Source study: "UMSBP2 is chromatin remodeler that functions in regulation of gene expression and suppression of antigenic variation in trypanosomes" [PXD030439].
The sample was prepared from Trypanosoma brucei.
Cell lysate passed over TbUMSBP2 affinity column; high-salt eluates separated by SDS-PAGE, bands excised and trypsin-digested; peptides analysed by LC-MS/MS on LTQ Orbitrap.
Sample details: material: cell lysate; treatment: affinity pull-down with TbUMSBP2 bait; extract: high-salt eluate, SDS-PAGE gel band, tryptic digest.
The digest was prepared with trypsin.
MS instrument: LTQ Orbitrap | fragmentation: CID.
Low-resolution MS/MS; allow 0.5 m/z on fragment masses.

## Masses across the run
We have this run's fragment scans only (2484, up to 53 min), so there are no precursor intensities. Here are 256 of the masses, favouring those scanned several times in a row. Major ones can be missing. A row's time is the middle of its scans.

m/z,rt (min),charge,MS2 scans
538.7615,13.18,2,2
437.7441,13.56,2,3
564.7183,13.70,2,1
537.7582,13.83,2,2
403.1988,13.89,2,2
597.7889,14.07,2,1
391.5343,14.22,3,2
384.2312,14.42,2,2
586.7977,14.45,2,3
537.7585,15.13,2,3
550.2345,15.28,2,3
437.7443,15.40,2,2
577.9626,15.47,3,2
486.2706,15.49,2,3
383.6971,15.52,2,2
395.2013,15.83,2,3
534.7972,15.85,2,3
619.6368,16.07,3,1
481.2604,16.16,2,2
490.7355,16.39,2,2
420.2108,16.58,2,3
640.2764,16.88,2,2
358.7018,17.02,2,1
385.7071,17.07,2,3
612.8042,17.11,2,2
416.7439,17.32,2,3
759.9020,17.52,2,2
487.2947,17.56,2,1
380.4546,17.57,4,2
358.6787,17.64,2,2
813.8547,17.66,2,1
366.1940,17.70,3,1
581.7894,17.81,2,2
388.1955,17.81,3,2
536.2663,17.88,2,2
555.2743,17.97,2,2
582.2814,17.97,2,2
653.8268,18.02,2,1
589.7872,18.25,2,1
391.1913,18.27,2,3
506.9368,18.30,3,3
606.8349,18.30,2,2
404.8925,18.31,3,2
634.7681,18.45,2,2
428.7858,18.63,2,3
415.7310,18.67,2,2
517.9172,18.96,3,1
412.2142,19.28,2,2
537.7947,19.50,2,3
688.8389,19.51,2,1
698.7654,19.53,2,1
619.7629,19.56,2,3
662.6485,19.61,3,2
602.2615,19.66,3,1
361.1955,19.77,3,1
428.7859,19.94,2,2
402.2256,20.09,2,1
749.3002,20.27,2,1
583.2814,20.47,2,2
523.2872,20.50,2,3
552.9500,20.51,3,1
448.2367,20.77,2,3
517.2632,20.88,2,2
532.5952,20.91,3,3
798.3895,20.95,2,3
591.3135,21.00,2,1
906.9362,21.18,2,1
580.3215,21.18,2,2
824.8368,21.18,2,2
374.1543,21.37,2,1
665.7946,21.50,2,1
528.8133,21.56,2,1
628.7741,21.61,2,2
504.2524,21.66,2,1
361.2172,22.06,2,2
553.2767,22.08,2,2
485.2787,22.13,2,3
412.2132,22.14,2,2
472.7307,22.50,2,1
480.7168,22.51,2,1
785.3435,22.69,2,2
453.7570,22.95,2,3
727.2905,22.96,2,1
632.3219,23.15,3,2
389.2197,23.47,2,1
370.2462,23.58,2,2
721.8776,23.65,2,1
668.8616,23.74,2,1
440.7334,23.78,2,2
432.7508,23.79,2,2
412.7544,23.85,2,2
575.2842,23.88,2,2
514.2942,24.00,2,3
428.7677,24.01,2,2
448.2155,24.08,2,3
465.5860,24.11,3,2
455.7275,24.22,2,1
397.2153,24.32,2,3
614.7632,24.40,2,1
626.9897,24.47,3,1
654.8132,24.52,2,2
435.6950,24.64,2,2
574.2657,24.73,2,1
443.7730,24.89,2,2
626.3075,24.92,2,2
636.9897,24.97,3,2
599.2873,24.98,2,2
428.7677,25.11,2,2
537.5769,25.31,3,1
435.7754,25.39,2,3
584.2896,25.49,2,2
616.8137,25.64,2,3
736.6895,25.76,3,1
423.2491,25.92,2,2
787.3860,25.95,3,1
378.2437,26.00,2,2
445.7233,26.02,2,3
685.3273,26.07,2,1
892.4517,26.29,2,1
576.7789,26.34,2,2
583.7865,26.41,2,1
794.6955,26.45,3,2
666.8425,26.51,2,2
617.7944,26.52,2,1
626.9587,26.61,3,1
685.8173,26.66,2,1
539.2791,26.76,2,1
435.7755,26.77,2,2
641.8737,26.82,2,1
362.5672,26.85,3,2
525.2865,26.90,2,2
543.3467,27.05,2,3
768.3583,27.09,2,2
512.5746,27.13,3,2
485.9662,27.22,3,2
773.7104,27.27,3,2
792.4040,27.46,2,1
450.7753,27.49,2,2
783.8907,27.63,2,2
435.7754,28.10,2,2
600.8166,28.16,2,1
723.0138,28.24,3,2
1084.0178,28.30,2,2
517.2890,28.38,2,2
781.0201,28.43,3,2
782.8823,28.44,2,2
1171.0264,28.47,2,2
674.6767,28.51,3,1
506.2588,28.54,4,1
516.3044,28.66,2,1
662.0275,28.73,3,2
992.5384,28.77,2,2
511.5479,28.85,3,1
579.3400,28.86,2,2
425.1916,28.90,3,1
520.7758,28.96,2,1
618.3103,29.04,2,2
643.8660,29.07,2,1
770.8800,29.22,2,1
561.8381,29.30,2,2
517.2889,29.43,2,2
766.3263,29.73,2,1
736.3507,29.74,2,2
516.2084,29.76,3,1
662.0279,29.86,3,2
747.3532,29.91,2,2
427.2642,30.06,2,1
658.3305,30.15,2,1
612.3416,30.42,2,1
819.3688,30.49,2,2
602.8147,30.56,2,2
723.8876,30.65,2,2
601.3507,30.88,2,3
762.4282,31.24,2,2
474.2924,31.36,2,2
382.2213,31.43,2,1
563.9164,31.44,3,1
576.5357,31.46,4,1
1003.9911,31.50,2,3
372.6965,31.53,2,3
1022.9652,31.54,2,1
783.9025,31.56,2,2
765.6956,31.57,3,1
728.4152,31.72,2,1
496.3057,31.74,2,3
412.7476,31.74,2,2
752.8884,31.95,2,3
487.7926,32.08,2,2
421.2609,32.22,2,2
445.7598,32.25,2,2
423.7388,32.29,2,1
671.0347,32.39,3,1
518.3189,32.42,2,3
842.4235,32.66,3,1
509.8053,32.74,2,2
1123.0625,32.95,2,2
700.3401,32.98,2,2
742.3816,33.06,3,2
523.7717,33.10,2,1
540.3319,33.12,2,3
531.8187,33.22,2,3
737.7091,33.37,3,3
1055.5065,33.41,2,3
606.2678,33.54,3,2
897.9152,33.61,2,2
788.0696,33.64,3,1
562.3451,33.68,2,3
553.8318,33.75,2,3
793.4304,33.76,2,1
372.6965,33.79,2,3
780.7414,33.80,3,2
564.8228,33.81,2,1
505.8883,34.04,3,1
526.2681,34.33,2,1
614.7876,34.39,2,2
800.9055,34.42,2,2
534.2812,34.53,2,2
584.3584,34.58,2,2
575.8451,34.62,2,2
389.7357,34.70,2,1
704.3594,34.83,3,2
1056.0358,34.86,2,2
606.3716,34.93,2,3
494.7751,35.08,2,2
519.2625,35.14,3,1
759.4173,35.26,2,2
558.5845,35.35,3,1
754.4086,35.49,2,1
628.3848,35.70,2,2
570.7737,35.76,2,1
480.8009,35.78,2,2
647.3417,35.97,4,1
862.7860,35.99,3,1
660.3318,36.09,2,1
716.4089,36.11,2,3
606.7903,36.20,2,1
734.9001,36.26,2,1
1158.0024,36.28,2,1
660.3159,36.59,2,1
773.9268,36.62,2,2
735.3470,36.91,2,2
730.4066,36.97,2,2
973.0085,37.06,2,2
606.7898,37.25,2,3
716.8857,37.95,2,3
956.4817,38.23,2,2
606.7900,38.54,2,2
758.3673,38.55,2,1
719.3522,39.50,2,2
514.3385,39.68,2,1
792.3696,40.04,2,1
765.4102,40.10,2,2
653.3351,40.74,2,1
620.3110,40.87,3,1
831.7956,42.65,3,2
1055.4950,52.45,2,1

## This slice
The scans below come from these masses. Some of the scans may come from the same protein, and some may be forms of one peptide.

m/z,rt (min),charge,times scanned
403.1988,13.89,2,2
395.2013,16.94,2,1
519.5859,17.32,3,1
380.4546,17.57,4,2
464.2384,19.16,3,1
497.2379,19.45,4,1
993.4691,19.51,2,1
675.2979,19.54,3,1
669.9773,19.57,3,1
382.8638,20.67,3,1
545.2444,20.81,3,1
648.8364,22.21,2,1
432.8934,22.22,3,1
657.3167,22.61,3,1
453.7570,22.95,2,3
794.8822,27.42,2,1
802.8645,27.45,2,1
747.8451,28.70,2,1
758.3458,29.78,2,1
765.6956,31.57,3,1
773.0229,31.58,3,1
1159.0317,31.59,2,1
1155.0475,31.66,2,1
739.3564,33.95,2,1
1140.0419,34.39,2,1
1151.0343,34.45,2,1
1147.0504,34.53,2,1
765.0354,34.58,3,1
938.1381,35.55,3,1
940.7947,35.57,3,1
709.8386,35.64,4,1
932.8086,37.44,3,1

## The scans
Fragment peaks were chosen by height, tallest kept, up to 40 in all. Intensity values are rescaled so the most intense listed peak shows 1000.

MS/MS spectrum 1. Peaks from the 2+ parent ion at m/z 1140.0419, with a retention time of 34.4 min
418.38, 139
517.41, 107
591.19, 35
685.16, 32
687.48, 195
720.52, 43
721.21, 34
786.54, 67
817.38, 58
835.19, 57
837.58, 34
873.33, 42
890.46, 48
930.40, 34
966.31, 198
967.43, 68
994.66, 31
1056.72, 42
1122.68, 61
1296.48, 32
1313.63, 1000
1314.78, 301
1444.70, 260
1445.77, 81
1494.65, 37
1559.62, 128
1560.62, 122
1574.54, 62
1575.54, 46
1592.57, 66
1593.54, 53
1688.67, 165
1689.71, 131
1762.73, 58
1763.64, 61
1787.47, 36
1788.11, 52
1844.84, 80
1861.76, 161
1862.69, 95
Interpretation: YQEAVEDMPC(+57.02)GNVVGLVGVDK (almost certain, 99%)
Marked peaks: 418.38 y4, 517.41 y5, 591.19 b5, 687.48 y7, 786.54 y8, 817.38 b7-18, 835.19 b7, 966.31 b8, 967.43 b8 isotope, 994.66 y19^2, 1056.72 y11, 1296.48 y13-17, 1313.63 y13, 1314.78 y13 isotope, 1444.70 y14, 1445.77 y14 isotope, 1559.62 y15, 1560.62 y15 isotope, 1574.54 b14-18, 1592.57 b14, 1593.54 b14 isotope, 1688.67 y16, 1689.71 y16 isotope, 1762.73 b16, 1763.64 b16 isotope, 1844.84 b17-17, 1861.76 b17, 1862.69 b17 isotope

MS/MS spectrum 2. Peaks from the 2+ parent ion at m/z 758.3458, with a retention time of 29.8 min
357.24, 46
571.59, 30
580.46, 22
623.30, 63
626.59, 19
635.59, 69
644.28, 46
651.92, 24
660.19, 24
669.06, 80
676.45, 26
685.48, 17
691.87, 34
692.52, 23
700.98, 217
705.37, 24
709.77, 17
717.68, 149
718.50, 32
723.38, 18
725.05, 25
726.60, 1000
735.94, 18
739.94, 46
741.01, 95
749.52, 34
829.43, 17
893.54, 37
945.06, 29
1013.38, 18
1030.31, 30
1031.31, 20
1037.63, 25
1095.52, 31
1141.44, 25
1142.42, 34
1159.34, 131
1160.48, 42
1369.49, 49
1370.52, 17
Interpretation: DLQEDFM(+15.99)NGAPLK, carrying a sodium ion in place of a proton (+21.982 Da) at an undetermined site (highly likely, 90%)
Marked peaks: 580.46 y10^2, 623.30 b5, 644.28 y11^2, 691.87 y12-18^2, 700.98 y12^2, 749.52 precursor-18^2, 893.54 y8, 1013.38 b8-18, 1159.34 b10 or y10, 1369.49 b12, 1370.52 b12 isotope

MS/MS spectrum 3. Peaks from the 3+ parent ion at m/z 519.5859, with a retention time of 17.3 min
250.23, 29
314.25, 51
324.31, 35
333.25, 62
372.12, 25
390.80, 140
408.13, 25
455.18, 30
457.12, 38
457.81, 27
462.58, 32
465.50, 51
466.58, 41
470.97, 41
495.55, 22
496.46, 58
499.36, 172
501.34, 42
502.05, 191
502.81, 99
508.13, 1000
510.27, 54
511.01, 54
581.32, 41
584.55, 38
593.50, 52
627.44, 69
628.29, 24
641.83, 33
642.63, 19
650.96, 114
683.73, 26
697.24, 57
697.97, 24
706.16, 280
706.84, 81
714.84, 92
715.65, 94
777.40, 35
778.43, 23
Interpretation: KQDLYEDKPVQR with a calcium ion in place of two protons (+37.947 Da); the site is not settled (highly likely, 90%)
Marked peaks: 372.12 b3, 408.13 b6^2, 455.18 y7^2, 499.36 y4, 593.50 y9^2, 627.44 y5, 628.29 y5 isotope, 650.96 y10^2, 706.16 y11-18^2 or y11-17^2, 714.84 y11^2

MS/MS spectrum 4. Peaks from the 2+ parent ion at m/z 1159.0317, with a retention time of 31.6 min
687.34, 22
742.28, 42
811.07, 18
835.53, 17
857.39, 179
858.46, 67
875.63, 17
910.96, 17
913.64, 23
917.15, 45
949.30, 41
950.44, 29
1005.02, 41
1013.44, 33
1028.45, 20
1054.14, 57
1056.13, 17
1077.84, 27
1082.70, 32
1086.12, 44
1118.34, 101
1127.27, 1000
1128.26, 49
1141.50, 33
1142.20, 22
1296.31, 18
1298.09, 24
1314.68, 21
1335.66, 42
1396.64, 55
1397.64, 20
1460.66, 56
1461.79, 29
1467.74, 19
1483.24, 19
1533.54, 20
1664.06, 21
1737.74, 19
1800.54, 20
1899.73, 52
Against scan 1, the neutral mass is about 37.98 Da heavier. The peaks in common include that scan's y7. Moved by the same mass, divided by the ion's charge: scan 1's b17 to 1899.73, y19^2 to 1013.44.
Interpretation: YQEAVEDM(+15.99)PC(+57.02)GNVVGLVGVDK with a sodium ion in place of a proton (+21.982 Da) (unlocalised) (highly likely, 90%)
Marked peaks: 687.34 y7, 742.28 b6, 857.39 b7, 858.46 b7 isotope, 913.64 y17^2, 1013.44 y19^2, 1460.66 y14, 1461.79 y14 isotope, 1899.73 b17

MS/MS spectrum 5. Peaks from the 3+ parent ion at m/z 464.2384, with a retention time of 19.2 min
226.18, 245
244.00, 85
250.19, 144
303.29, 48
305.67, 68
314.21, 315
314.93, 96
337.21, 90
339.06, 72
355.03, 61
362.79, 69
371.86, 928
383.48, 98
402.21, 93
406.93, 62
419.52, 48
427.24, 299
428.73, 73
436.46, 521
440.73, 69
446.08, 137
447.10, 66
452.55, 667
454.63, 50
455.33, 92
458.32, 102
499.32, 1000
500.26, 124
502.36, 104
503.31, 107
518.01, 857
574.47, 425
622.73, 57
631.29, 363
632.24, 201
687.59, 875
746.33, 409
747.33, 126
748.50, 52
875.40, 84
Interpretation: QDLYEDKPVQR (almost certain, 99%)
Marked peaks: 226.18 b2-18, 244.00 b2, 250.19 y4^2, 303.29 y2, 314.21 y5^2, 339.06 b3-18, 362.79 y6-18^2, 371.86 y6^2, 383.48 y9^3, 402.21 y3, 427.24 y7-18^2, 436.46 y7^2, 458.32 precursor-18^3, 499.32 y4, 500.26 y4 isotope, 502.36 b4-18, 503.31 b4-17, 518.01 y8^2, 574.47 y9^2, 622.73 y10-18^2, 875.40 b7-17

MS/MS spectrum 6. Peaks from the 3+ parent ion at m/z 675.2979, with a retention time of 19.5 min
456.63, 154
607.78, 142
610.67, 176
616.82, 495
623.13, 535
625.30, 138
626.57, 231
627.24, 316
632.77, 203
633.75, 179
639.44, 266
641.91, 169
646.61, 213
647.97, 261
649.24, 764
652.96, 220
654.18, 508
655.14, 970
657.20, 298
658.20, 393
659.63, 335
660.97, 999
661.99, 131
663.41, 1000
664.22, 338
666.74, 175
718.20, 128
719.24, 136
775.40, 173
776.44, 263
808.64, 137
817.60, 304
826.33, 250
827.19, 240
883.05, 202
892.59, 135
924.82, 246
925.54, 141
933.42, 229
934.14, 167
Interpretation: SATITDDGESPHPLRDM(+15.99)K, carrying a calcium ion in place of two protons (+37.947 Da) at an undetermined site (highly likely, 90%)
Marked peaks: 625.30 b12^2, 632.77 y10^2, 660.97 y11^2, 718.20 y12^2, 775.40 y6, 808.64 b15^2, 826.33 y14^2, 883.05 y15^2, 933.42 y16^2

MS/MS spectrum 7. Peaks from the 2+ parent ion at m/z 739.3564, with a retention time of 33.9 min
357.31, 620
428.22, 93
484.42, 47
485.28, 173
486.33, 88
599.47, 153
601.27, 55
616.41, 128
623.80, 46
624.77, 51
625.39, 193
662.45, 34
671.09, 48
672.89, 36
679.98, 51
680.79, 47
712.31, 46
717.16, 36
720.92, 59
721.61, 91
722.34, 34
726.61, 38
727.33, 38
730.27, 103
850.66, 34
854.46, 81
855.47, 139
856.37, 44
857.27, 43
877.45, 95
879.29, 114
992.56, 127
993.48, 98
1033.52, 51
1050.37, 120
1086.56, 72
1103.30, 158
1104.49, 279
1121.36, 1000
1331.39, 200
Interpretation: DLQEDFMNGAPLK (almost certain, 99%)
Marked peaks: 357.31 y3, 428.22 y4, 485.28 y5, 599.47 y6, 601.27 b5, 616.41 y11-18^2, 625.39 y11^2, 672.89 y12-18^2, 712.31 y7-18, 877.45 y8, 879.29 b7, 992.56 y9, 1033.52 b9-17, 1050.37 b9, 1103.30 b10-18, 1104.49 b10-17 or y10-17, 1121.36 y10 or b10, 1331.39 b12

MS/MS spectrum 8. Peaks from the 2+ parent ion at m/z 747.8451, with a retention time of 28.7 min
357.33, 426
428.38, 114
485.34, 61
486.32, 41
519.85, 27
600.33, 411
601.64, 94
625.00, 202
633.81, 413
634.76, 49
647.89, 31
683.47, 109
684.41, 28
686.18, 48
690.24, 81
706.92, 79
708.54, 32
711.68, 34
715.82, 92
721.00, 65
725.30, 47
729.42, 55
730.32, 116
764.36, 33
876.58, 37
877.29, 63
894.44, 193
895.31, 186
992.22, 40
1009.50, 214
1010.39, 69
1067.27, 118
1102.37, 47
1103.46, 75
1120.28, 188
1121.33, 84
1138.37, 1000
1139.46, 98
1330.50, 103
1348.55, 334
Compared with scan 7, this peptide measures about 16.98 Da heavier. Shared peaks include that scan's y4 and y5. Moved by the same mass, divided by the ion's charge: scan 7's b9 to 1067.27, b12 to 1348.55, y8 to 894.44, y9 to 1009.50, y11^2 to 633.81.
Interpretation: DLQEDFM(+15.99)N(+0.98)GAPLK (almost certain, 99%)
Marked peaks: 357.33 y3 or b3, 428.38 y4, 485.34 y5, 600.33 y6, 625.00 y11-18^2, 633.81 y11^2, 690.24 y12^2, 729.42 y7-18, 730.32 b6-18 or y7-17, 894.44 y8, 992.22 b8-18, 1009.50 y9, 1067.27 b9, 1120.28 b10-18, 1121.33 b10-18 isotope, 1138.37 y10 or b10, 1330.50 b12-18, 1348.55 b12

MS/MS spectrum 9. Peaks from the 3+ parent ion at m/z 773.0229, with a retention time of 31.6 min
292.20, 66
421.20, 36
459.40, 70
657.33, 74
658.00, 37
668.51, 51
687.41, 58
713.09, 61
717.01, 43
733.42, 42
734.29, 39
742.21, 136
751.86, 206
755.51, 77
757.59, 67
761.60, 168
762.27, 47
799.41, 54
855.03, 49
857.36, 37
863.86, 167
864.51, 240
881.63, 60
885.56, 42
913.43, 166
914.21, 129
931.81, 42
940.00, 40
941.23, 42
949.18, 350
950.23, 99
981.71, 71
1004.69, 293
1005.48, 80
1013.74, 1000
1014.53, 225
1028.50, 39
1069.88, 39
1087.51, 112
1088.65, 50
Interpretation: YQEAVEDM(+15.99)PC(+57.02)GNVVGLVGVDK plus a sodium ion in place of a proton (+21.982 Da), site not determined (about even, 40%); or something else (about even, 60%)
Marked peaks: 292.20 b2, 421.20 b3, 657.33 y13^2, 687.41 y7, 717.01 b12^2, 742.21 b6, 857.36 b7, 863.86 y16^2, 885.56 y9, 913.43 y17^2, 949.18 y18^2, 1004.69 y19-18^2 or b8, 1013.74 y19^2, 1028.50 b19^2

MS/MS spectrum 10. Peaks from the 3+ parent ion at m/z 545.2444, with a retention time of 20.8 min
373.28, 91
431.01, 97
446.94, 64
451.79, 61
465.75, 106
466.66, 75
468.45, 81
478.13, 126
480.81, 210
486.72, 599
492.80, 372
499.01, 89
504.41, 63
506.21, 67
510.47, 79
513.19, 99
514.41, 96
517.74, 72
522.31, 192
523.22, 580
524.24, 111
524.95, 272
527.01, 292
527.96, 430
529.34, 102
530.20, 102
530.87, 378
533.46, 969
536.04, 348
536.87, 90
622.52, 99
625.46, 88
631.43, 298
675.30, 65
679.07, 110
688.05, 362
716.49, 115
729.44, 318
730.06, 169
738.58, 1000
Compared with scan 6, the neutral mass is about 390.16 Da lighter. Shared peaks include that scan's b12^2. Shifted by that mass, divided by the ion's charge: scan 6's y11^2 to 465.75 (y8^2 here), y12^2 to 523.22 (y9^2 here), y14^2 to 631.43 (y11^2 here), y15^2 to 688.05 (y12^2 here), y16^2 to 738.58 (y13^2 here).
Interpretation: SATITDDGESPHPLR, carrying a calcium ion in place of two protons (+37.947 Da) at an undetermined site (highly likely, 90%)
Marked peaks: 373.28 b4, 465.75 y8^2, 492.80 y13^3, 504.41 y4-18, 522.31 y4, 523.22 y9^2, 625.46 b12^2, 631.43 y11^2, 688.05 y12^2, 738.58 y13^2

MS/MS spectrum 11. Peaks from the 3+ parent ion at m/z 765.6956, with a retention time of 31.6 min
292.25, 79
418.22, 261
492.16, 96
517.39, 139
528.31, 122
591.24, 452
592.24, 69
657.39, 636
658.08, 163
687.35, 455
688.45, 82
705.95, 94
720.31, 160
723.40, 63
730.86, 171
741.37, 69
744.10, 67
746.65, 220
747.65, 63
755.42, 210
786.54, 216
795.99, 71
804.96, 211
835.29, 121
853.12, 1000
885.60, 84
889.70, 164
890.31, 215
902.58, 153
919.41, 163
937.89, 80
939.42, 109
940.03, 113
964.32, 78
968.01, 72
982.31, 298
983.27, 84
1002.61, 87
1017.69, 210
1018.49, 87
Relative to scan 1, the neutral mass is about 16.00 Da heavier. Recurring here: that scan's b5, b7, y4, y5, y7 and y8. Shifted by that mass, divided by the ion's charge: that scan's b8 to 982.31, y19^2 to 1002.61.
Interpretation: YQEAVEDM(+15.99)PC(+57.02)GNVVGLVGVDK (almost certain, 99%)
Marked peaks: 292.25 b2, 418.22 y4, 492.16 b4, 517.39 y5, 591.24 b5, 592.24 b5 isotope, 657.39 y13^2, 687.35 y7, 688.45 y7 isotope, 705.95 b12^2, 720.31 b6, 730.86 y14^2, 755.42 b13^2, 786.54 y8, 795.99 b14-18^2, 804.96 b14^2, 835.29 b7, 853.12 y16^2, 885.60 y9, 890.31 b16^2, 902.58 y17^2, 937.89 y18^2, 939.42 b17^2, 964.32 b8-18, 968.01 b18^2, 982.31 b8, 983.27 b8 isotope, 1002.61 y19^2, 1017.69 b19^2

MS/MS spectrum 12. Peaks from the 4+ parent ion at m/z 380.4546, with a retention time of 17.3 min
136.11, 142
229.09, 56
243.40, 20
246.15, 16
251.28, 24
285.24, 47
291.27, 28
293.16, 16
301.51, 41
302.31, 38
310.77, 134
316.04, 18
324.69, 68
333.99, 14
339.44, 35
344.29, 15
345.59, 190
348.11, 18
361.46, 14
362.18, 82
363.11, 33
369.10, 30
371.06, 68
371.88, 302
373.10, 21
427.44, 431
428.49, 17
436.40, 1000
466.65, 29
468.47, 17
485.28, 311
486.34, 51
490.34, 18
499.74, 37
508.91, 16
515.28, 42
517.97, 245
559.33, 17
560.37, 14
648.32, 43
Relative to scan 5, the neutral mass is about 128.10 Da heavier. Shared peaks include that scan's y6^2, y7^2 and y8^2.
Interpretation: KQDLYEDKPVQR (highly likely, 90%)
Marked peaks: 136.11 Imm-Y, 229.09 a2, 324.69 b5^2, 345.59 y8^3, 371.88 y6^2, 427.44 y7-18^2, 436.40 y7^2, 485.28 b4, 486.34 b4 isotope, 517.97 y8^2, 648.32 b5

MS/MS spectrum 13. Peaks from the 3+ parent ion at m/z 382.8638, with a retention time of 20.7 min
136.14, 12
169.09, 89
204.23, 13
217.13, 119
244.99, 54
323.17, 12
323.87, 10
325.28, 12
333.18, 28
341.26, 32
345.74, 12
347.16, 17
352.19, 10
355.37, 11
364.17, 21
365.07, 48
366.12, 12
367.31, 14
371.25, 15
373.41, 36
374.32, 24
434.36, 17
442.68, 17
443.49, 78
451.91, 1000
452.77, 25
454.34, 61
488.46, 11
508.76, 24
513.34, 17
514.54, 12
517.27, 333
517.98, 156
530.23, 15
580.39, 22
Interpretation: IMGNNYIHGK (almost certain, 99%)
Marked peaks: 217.13 a2, 341.26 y3, 451.91 y8^2, 454.34 y4, 517.27 y9^2

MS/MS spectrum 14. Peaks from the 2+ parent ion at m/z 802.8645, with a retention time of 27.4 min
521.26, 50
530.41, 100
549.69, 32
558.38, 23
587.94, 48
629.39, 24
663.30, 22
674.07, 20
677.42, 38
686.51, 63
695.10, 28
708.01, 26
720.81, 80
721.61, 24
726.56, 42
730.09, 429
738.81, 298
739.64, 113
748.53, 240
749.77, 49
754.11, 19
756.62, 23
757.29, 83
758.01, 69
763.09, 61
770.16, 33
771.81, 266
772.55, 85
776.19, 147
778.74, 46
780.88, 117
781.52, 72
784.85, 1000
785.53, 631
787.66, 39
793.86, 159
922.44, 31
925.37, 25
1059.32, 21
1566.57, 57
Interpretation: no reliable match

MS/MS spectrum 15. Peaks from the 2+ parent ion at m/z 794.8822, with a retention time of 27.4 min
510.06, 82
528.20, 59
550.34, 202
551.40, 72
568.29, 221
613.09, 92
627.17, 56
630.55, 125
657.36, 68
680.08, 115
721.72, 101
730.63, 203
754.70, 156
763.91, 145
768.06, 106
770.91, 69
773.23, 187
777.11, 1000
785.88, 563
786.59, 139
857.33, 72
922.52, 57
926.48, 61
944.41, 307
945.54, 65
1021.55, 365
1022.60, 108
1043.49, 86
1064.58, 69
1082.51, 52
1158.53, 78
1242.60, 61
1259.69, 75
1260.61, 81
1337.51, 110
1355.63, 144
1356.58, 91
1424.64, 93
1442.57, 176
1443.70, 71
Interpretation: ETVTDVSSIQC(+57.02)LSK + a sodium ion in place of a proton (+21.982 Da) (site open) (highly likely, 90%)
Marked peaks: 550.34 b5-18, 551.40 b5-18 isotope, 568.29 b5, 630.55 y11^2, 680.08 y12^2, 730.63 y13^2, 785.88 precursor-18^2, 922.52 y8, 926.48 a9, 1021.55 y9, 1022.60 y9 isotope, 1064.58 b10-18, 1082.51 b10, 1158.53 y10, 1259.69 y11, 1337.51 b12-18, 1355.63 b12, 1356.58 b12 isotope, 1424.64 b13-18, 1442.57 b13, 1443.70 b13 isotope

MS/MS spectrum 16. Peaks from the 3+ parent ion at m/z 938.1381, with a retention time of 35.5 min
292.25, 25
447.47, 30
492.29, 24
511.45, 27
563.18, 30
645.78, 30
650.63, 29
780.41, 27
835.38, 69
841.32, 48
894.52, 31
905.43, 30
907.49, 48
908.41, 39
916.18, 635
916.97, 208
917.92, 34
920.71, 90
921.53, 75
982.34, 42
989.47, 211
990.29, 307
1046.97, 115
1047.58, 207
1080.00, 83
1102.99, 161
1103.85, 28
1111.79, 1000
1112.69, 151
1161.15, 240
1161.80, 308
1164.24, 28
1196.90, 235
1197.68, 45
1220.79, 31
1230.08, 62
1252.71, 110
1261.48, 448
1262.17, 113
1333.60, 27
Compared with scan 11, this peptide measures about 517.33 Da heavier. The peaks in common include scan 11's b2, b4, b7 and b8. Moved by the same mass, divided by the ion's charge: that scan's y13^2 to 916.18 (y17^2 here), y14^2 to 989.47 (y18^2 here), y16^2 to 1111.79 (y20^2 here), y17^2 to 1161.15 (y21^2 here), y18^2 to 1196.90 (y22^2 here).
Interpretation: YQEAVEDM(+15.99)PC(+71.04)GNVVGLVGVDKYIVK (more likely than not, 70%); or something else (less likely, 30%)
Marked peaks: 292.25 b2, 492.29 b4, 563.18 a5, 645.78 y12^2, 780.41 y15^2, 835.38 b7, 841.32 y23^3, 916.18 y17^2, 982.34 b8, 989.47 y18^2, 1046.97 y19^2, 1102.99 y20-18^2 or y20-17^2, 1111.79 y20^2, 1161.15 y21^2, 1196.90 y22^2, 1261.48 y23^2, 1333.60 b24^2

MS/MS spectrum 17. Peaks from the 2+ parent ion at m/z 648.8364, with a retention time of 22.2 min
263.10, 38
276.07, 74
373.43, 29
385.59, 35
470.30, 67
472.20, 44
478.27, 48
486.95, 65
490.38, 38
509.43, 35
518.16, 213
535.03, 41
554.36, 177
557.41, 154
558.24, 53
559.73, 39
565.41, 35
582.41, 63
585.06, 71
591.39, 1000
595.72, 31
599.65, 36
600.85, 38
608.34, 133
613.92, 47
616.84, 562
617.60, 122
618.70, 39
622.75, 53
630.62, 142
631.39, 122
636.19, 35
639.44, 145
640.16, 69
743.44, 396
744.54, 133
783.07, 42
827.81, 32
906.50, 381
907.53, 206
Interpretation: DM(+15.99)KYSVSPVVR (almost certain, 99%)
Marked peaks: 263.10 b2, 470.30 y4, 518.16 y9^2, 554.36 b4, 557.41 y5, 558.24 y5 isotope, 591.39 y10^2, 743.44 y7, 744.54 y7 isotope, 906.50 y8, 907.53 y8 isotope

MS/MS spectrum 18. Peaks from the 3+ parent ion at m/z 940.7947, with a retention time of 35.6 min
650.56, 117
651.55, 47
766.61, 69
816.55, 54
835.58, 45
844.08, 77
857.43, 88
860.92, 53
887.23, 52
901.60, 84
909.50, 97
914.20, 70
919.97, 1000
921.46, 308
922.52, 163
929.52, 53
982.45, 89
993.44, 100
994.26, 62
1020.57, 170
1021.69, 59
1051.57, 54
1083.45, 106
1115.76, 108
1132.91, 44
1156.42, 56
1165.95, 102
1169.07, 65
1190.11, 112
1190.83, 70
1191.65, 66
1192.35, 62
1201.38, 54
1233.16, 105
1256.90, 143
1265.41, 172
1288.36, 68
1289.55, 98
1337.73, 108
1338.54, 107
Against scan 4, the neutral mass is about 503.31 Da heavier. The peaks in common include that scan's b7. Moved by the same mass, divided by the ion's charge: scan 4's y7 to 1190.83 (y11 here), y19^2 to 1265.41 (y23^2 here).
Interpretation: YQEAVEDM(+15.99)PC(+57.02)GNVVGLVGVDKYIVK + a sodium ion in place of a proton (+21.982 Da) (site open) (highly likely, 90%)
Marked peaks: 650.56 y5, 651.55 y5 isotope, 766.61 b13^2, 835.58 b15-18^2, 857.43 b7, 909.50 y17^2, 921.46 y8, 922.52 y8 isotope, 982.45 y18^2, 1020.57 y9, 1021.69 y9 isotope, 1083.45 b9-18, 1115.76 y20^2 or y10-18, 1190.83 y11, 1265.41 y23^2, 1288.36 b23^2, 1337.73 b24^2

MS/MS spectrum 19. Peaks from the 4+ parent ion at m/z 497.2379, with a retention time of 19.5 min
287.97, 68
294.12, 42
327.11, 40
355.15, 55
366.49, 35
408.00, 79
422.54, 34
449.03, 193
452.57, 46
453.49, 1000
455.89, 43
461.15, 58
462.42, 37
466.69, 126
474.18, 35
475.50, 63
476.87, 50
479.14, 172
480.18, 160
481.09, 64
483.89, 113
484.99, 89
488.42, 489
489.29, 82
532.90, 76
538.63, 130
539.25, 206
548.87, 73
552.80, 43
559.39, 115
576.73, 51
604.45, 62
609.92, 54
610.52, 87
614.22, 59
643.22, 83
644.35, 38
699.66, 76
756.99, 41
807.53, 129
Interpretation: SATITDDGESPHPLRDM(+15.99)K (highly likely, 90%)
Marked peaks: 294.12 y2, 355.15 b4-18, 466.69 y12^3, 474.18 b5, 538.63 y14^3, 548.87 y9^2, 756.99 y13^2, 807.53 y14^2

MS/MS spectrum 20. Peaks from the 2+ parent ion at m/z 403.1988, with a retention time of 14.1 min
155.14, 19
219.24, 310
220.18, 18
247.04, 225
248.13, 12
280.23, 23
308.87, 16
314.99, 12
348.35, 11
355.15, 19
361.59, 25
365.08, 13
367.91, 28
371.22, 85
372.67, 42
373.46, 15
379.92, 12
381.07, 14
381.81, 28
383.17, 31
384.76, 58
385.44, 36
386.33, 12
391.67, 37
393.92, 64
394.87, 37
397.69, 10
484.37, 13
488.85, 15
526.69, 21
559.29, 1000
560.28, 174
Interpretation: M(+15.99)VPTADR (about even, 60%); or something else (about even, 40%)
Marked peaks: 219.24 a2, 247.04 b2, 280.23 y5^2, 559.29 y5, 560.28 y5 isotope

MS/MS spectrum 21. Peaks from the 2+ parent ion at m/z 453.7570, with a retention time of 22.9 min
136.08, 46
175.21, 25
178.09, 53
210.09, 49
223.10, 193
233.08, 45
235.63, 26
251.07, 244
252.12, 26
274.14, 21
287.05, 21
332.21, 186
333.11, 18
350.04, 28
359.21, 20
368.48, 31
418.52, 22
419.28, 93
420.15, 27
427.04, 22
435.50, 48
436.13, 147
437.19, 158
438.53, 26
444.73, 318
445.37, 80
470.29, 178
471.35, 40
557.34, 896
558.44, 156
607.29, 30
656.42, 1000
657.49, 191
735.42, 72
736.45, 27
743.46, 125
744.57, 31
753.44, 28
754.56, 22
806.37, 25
Compared with scan 17, this peptide measures about 390.16 Da lighter. Shared peaks include scan 17's y4, y5 and y7.
Interpretation: YSVSPVVR (almost certain, 99%)
Marked peaks: 175.21 y1, 223.10 a2, 233.08 b2-18, 235.63 y4^2, 251.07 b2, 274.14 y2, 332.21 b3-18, 350.04 b3, 419.28 b4-18, 420.15 b4-18 isotope, 437.19 b4, 444.73 precursor-18^2, 470.29 y4, 471.35 y4 isotope, 557.34 y5, 558.44 y5 isotope, 656.42 y6, 657.49 y6 isotope, 743.46 y7, 744.57 y7 isotope

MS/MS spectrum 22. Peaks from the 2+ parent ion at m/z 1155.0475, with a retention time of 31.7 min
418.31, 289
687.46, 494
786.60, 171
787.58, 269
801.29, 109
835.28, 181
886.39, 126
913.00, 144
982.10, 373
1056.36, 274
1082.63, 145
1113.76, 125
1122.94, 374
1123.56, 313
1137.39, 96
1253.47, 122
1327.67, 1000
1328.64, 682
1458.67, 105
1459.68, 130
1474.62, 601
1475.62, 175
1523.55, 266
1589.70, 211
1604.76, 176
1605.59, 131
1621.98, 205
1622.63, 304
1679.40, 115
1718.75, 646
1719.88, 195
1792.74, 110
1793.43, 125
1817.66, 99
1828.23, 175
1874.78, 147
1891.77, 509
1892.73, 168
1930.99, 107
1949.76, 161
Against scan 11, the neutral mass is about 14.02 Da heavier. Shared peaks include scan 11's b7, y4 and y7.
Interpretation: YQEAVEDM(+15.99)PC(+71.04)GNVVGLVGVDK (more likely than not, 75%); or something else (less likely, 25%)
Marked peaks: 418.31 y4, 687.46 y7, 786.60 y8 or y15-18^2, 835.28 b7, 1253.47 b10, 1327.67 y13, 1328.64 y13 isotope, 1474.62 y14, 1475.62 y14 isotope, 1523.55 b13, 1589.70 y15, 1604.76 b14-18, 1622.63 b14, 1718.75 y16, 1719.88 y16 isotope, 1792.74 b16, 1874.78 b17-17, 1891.77 b17, 1892.73 b17 isotope

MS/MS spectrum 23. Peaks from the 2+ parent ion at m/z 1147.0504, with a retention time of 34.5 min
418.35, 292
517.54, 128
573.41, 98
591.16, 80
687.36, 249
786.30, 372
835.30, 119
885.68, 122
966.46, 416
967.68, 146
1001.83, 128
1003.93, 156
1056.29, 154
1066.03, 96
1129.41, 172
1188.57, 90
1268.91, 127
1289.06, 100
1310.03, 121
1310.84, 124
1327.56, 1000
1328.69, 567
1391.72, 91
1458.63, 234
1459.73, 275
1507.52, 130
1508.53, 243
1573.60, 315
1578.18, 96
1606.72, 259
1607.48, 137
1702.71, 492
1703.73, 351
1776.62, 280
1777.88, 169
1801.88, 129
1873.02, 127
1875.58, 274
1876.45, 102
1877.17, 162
Relative to scan 1, the neutral mass is about 14.02 Da heavier. Shared peaks include that scan's b5, b7, b8, y4, y7 and y8. Shifted by that mass: scan 1's b14 to 1606.72, b16 to 1776.62, b17 to 1875.58, y13 to 1327.56, y14 to 1458.63.
Interpretation: YQEAVEDMPC(+71.04)GNVVGLVGVDK (more likely than not, 70%); or something else (less likely, 30%)
Marked peaks: 418.35 y4, 591.16 b5, 687.36 y7, 786.30 y8, 835.30 b7, 885.68 y9, 966.46 b8, 1001.83 y19^2, 1056.29 y11 or y20-18^2, 1327.56 y13, 1328.69 y13 isotope, 1458.63 y14, 1507.52 b13, 1573.60 y15, 1606.72 b14, 1702.71 y16, 1703.73 y16 isotope, 1776.62 b16, 1801.88 y17, 1873.02 y18, 1875.58 b17, 1876.45 b17 isotope

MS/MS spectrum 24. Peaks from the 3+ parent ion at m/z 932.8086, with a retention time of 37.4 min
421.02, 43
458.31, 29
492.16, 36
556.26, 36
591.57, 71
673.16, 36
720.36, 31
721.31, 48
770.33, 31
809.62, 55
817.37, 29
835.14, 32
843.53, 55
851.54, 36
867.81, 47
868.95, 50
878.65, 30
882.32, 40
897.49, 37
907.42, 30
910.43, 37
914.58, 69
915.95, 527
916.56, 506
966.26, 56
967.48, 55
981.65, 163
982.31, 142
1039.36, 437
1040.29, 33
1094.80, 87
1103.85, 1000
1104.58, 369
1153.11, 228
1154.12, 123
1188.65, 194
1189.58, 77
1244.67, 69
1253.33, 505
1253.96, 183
Interpretation: unassigned

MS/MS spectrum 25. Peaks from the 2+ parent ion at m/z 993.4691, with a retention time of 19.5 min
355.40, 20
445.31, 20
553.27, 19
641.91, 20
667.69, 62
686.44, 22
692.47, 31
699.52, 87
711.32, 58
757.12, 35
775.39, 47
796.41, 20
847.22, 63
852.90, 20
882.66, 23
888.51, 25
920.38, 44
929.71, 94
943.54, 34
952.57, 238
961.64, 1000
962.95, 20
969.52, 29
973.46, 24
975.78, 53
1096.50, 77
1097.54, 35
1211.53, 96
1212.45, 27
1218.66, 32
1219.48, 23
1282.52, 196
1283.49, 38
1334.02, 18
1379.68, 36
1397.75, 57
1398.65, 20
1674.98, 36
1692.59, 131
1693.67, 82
Against scan 6, the neutral mass is about 37.95 Da lighter. The peaks in common include that scan's y6. Shifted by that mass, divided by the ion's charge: scan 6's y11^2 to 641.91, y12^2 to 699.52.
Interpretation: SATITDDGESPHPLRDM(+15.99)K (highly likely, 90%)
Marked peaks: 355.40 b4-18, 641.91 y11^2, 686.44 b7-18, 699.52 y12^2, 711.32 b14^2, 775.39 y6, 920.38 b17^2, 1096.50 y9, 1097.54 y9 isotope, 1211.53 b12, 1212.45 b12 isotope, 1282.52 y11, 1283.49 y11 isotope, 1379.68 y12-18, 1397.75 y12, 1398.65 y12 isotope, 1692.59 b16, 1693.67 b16 isotope

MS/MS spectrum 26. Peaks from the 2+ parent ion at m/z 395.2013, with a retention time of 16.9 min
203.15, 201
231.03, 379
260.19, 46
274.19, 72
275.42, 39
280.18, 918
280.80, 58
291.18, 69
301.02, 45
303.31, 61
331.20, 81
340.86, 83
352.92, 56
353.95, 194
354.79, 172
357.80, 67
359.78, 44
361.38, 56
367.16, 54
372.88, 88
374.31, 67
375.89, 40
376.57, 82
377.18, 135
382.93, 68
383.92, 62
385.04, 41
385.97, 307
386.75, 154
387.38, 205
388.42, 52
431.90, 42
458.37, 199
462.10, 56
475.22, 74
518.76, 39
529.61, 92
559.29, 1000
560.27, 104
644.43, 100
Interpretation: MVPTADR (more likely than not, 80%); or something else (less likely, 20%)
Marked peaks: 203.15 a2, 231.03 b2, 280.18 y5^2, 385.97 precursor-18^2, 462.10 y4, 559.29 y5, 560.27 y5 isotope

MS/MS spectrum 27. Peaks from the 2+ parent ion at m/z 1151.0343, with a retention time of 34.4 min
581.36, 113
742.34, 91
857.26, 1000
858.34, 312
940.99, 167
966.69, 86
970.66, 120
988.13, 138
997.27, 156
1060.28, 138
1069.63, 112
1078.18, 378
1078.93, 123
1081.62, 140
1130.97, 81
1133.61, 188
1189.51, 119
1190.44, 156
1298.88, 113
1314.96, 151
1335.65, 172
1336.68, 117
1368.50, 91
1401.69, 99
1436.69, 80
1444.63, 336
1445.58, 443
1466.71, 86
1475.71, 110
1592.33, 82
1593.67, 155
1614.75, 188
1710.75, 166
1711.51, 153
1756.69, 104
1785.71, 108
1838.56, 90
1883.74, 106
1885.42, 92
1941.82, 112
Interpretation: YQEAVEDMPC(+57.02)GNVVGLVGVDK, carrying a sodium ion in place of a proton (+21.982 Da) at an undetermined site (about even, 40%); or something else (about even, 60%)
Marked peaks: 857.26 b7, 858.34 b7 isotope, 940.99 y18^2, 1069.63 y20^2, 1444.63 y14, 1710.75 y16, 1756.69 a16, 1883.74 b17

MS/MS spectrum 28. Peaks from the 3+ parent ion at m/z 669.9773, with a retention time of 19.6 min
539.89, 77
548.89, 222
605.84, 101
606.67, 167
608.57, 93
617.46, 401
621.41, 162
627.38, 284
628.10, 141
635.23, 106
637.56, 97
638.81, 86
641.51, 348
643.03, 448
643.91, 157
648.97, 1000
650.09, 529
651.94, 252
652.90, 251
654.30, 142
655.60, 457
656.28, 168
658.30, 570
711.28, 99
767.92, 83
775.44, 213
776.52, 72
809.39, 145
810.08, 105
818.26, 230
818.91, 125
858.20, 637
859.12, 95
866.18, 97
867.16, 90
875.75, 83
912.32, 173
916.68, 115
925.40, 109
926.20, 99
Interpretation: SATITDDGESPHPLRDM(+15.99)K with a sodium ion in place of a proton (+21.982 Da); the site is not settled (less likely, 35%); or something else (more likely than not, 65%)
Marked peaks: 548.89 y9^2 or b11^2, 617.46 b12^2 or y16^3, 767.92 y13^2, 775.44 y6, 776.52 y6 isotope, 818.26 y14^2, 858.20 b16^2, 912.32 b9 or y7, 925.40 y16^2

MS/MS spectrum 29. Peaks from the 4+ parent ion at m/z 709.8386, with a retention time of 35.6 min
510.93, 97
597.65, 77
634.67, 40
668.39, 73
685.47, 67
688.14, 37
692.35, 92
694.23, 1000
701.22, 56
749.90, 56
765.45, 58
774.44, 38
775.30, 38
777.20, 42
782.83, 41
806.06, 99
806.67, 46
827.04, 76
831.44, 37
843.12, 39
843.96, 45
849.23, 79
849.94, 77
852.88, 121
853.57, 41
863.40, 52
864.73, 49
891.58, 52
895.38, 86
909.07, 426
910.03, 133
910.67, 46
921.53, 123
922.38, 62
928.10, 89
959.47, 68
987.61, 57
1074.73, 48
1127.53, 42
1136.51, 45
Interpretation: YQEAVEDM(+15.99)PC(+57.02)GNVVGLVGVDKYIVK + a calcium ion in place of two protons (+37.947 Da) (site open) (about even, 40%); or something else (about even, 60%)
Marked peaks: 510.93 y9^2 or b8^2, 765.45 y6, 774.44 b13^2, 806.06 y22^3, 909.07 b16^2 or y17^2, 921.53 y8, 922.38 y8 isotope

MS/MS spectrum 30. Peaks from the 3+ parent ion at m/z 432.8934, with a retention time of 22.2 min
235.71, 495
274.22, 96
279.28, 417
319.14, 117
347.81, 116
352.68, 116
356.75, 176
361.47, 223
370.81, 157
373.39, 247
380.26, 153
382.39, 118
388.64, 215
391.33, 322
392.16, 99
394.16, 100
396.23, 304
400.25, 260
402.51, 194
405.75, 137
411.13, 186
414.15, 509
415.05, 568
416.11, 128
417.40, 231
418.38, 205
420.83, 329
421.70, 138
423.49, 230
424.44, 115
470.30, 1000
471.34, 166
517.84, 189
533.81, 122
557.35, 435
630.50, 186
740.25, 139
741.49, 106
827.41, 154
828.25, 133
The same neutral mass as scan 17, at another charge and at about the same time. Shared peaks include that scan's y4, y5 and y9^2.
Interpretation: DM(+15.99)KYSVSPVVR (almost certain, 99%)
Marked peaks: 235.71 y4^2, 274.22 y2, 279.28 y5^2, 370.81 b6^2, 373.39 y3, 391.33 b3, 392.16 b3 isotope, 414.15 b7^2, 470.30 y4, 471.34 y4 isotope, 517.84 y9^2, 557.35 y5, 827.41 b7

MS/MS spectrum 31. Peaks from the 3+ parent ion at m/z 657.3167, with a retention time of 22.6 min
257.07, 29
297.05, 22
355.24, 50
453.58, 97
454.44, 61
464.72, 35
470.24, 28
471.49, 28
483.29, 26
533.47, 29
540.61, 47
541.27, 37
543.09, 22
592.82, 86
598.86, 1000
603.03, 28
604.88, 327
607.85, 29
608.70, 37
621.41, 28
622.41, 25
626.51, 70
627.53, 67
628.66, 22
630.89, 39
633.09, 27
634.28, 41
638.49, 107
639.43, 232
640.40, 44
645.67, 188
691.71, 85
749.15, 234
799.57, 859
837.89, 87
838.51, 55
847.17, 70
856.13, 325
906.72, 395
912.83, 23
Compared with scan 6, this peptide measures about 53.94 Da lighter. Shifted by that mass, divided by the ion's charge: that scan's y12^2 to 691.71, y14^2 to 799.57, y15^2 to 856.13, y16^2 to 906.72.
Interpretation: SATITDDGESPHPLRDMK (almost certain, 99%)
Marked peaks: 604.88 y16^3, 645.67 b13-18^2, 691.71 y12^2, 749.15 y13^2, 799.57 y14^2, 837.89 b16-18^2, 856.13 y15^2, 906.72 y16^2

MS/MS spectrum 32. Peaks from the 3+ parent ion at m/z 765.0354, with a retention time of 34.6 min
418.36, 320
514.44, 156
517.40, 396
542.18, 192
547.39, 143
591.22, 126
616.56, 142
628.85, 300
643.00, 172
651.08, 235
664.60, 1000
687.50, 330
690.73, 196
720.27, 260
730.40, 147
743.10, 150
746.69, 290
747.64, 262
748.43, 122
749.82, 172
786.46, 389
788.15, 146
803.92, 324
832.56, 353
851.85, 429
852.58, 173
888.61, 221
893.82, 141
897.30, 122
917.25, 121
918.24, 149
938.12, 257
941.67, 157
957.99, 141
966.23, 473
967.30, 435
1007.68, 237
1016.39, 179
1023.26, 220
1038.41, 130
Interpretation: YQEAVEDMPC(+71.04)GNVVGLVGVDK (less likely, 35%); or something else (more likely than not, 65%)
Marked peaks: 418.36 y4, 517.40 y5, 591.22 b5, 664.60 y13^2, 687.50 y7, 720.27 b6, 786.46 y8, 803.92 b14^2, 832.56 b15^2, 851.85 y16^2, 957.99 b18-18^2, 966.23 b8, 1007.68 b19-18^2, 1016.39 b19^2

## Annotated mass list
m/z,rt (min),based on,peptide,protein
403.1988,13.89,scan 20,M(+15.99)VPTADR (uncertain),"Elongation factor 2 (Q38BE4), if the peptide is right"
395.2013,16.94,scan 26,MVPTADR (uncertain),"Elongation factor 2 (Q38BE4), if the peptide is right"
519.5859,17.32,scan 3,"KQDLYEDKPVQR, carrying a calcium ion in place of two protons (+37.947 Da) at an undetermined site",Elongation factor 2 (Q38BE4)
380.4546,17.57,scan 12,KQDLYEDKPVQR,Elongation factor 2 (Q38BE4)
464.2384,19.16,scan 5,QDLYEDKPVQR,Elongation factor 2 (Q38BE4)
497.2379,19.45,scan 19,SATITDDGESPHPLRDM(+15.99)K,Elongation factor 2 (Q38BE4)
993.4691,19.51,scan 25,SATITDDGESPHPLRDM(+15.99)K,Elongation factor 2 (Q38BE4)
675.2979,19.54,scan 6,SATITDDGESPHPLRDM(+15.99)K + a calcium ion in place of two protons (+37.947 Da) (site open),Elongation factor 2 (Q38BE4)
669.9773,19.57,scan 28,"SATITDDGESPHPLRDM(+15.99)K plus a sodium ion in place of a proton (+21.982 Da), site not determined (only a guess)","Elongation factor 2 (Q38BE4), if the peptide is right"
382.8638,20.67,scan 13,IMGNNYIHGK,Elongation factor 2 (Q38BE4)
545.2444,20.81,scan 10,"SATITDDGESPHPLR and a calcium ion in place of two protons (+37.947 Da), position not fixed by the fragments",Elongation factor 2 (Q38BE4)
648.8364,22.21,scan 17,DM(+15.99)KYSVSPVVR,Elongation factor 2 (Q38BE4)
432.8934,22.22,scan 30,DM(+15.99)KYSVSPVVR,Elongation factor 2 (Q38BE4)
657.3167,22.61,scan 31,SATITDDGESPHPLRDMK,Elongation factor 2 (Q38BE4)
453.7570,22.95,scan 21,YSVSPVVR,Elongation factor 2 (Q38BE4)
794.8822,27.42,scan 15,ETVTDVSSIQC(+57.02)LSK with a sodium ion in place of a proton (+21.982 Da); the site is not settled,Elongation factor 2 (Q38BE4)
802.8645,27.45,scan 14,unlabelled,-
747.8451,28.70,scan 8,DLQEDFM(+15.99)N(+0.98)GAPLK,Elongation factor 2 (Q38BE4)
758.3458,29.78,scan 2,DLQEDFM(+15.99)NGAPLK with a sodium ion in place of a proton (+21.982 Da) (unlocalised),Elongation factor 2 (Q38BE4)
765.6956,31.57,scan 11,YQEAVEDM(+15.99)PC(+57.02)GNVVGLVGVDK,Elongation factor 2 (Q38BE4)
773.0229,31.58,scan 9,"YQEAVEDM(+15.99)PC(+57.02)GNVVGLVGVDK, carrying a sodium ion in place of a proton (+21.982 Da) at an undetermined site (only a guess)","Elongation factor 2 (Q38BE4), if the peptide is right"
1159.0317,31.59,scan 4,"YQEAVEDM(+15.99)PC(+57.02)GNVVGLVGVDK and a sodium ion in place of a proton (+21.982 Da), position not fixed by the fragments",Elongation factor 2 (Q38BE4)
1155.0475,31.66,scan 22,YQEAVEDM(+15.99)PC(+71.04)GNVVGLVGVDK (uncertain),"Elongation factor 2 (Q38BE4), if the peptide is right"
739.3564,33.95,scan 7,DLQEDFMNGAPLK,Elongation factor 2 (Q38BE4)
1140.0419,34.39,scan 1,YQEAVEDMPC(+57.02)GNVVGLVGVDK,Elongation factor 2 (Q38BE4)
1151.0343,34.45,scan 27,YQEAVEDMPC(+57.02)GNVVGLVGVDK + a sodium ion in place of a proton (+21.982 Da) (site open) (only a guess),"Elongation factor 2 (Q38BE4), if the peptide is right"
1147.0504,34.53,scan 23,YQEAVEDMPC(+71.04)GNVVGLVGVDK (uncertain),"Elongation factor 2 (Q38BE4), if the peptide is right"
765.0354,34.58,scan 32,YQEAVEDMPC(+71.04)GNVVGLVGVDK (only a guess),"Elongation factor 2 (Q38BE4), if the peptide is right"
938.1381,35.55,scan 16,YQEAVEDM(+15.99)PC(+71.04)GNVVGLVGVDKYIVK (uncertain),"Elongation factor 2 (Q38BE4), if the peptide is right"
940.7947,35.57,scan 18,YQEAVEDM(+15.99)PC(+57.02)GNVVGLVGVDKYIVK with a sodium ion in place of a proton (+21.982 Da); the site is not settled,Elongation factor 2 (Q38BE4)
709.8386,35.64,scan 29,YQEAVEDM(+15.99)PC(+57.02)GNVVGLVGVDKYIVK + a calcium ion in place of two protons (+37.947 Da) (site open) (only a guess),"Elongation factor 2 (Q38BE4), if the peptide is right"
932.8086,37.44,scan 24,unlabelled,-

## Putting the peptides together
- Scans 1, 2, 3, 4, 5, 6, 7, 8, 10, 11, 12, 13, 15, 17, 18, 19, 21, 25, 30 and 31: 11 peptides of Elongation factor 2 (Tb10.70.2650, Q38BE4). These scans cover residues 413-434, 442-492, 546-558 and 568-581 of its 846 residues. Scans 9, 16, 20, 22, 23, 26, 27, 28, 29 and 32 may belong here too.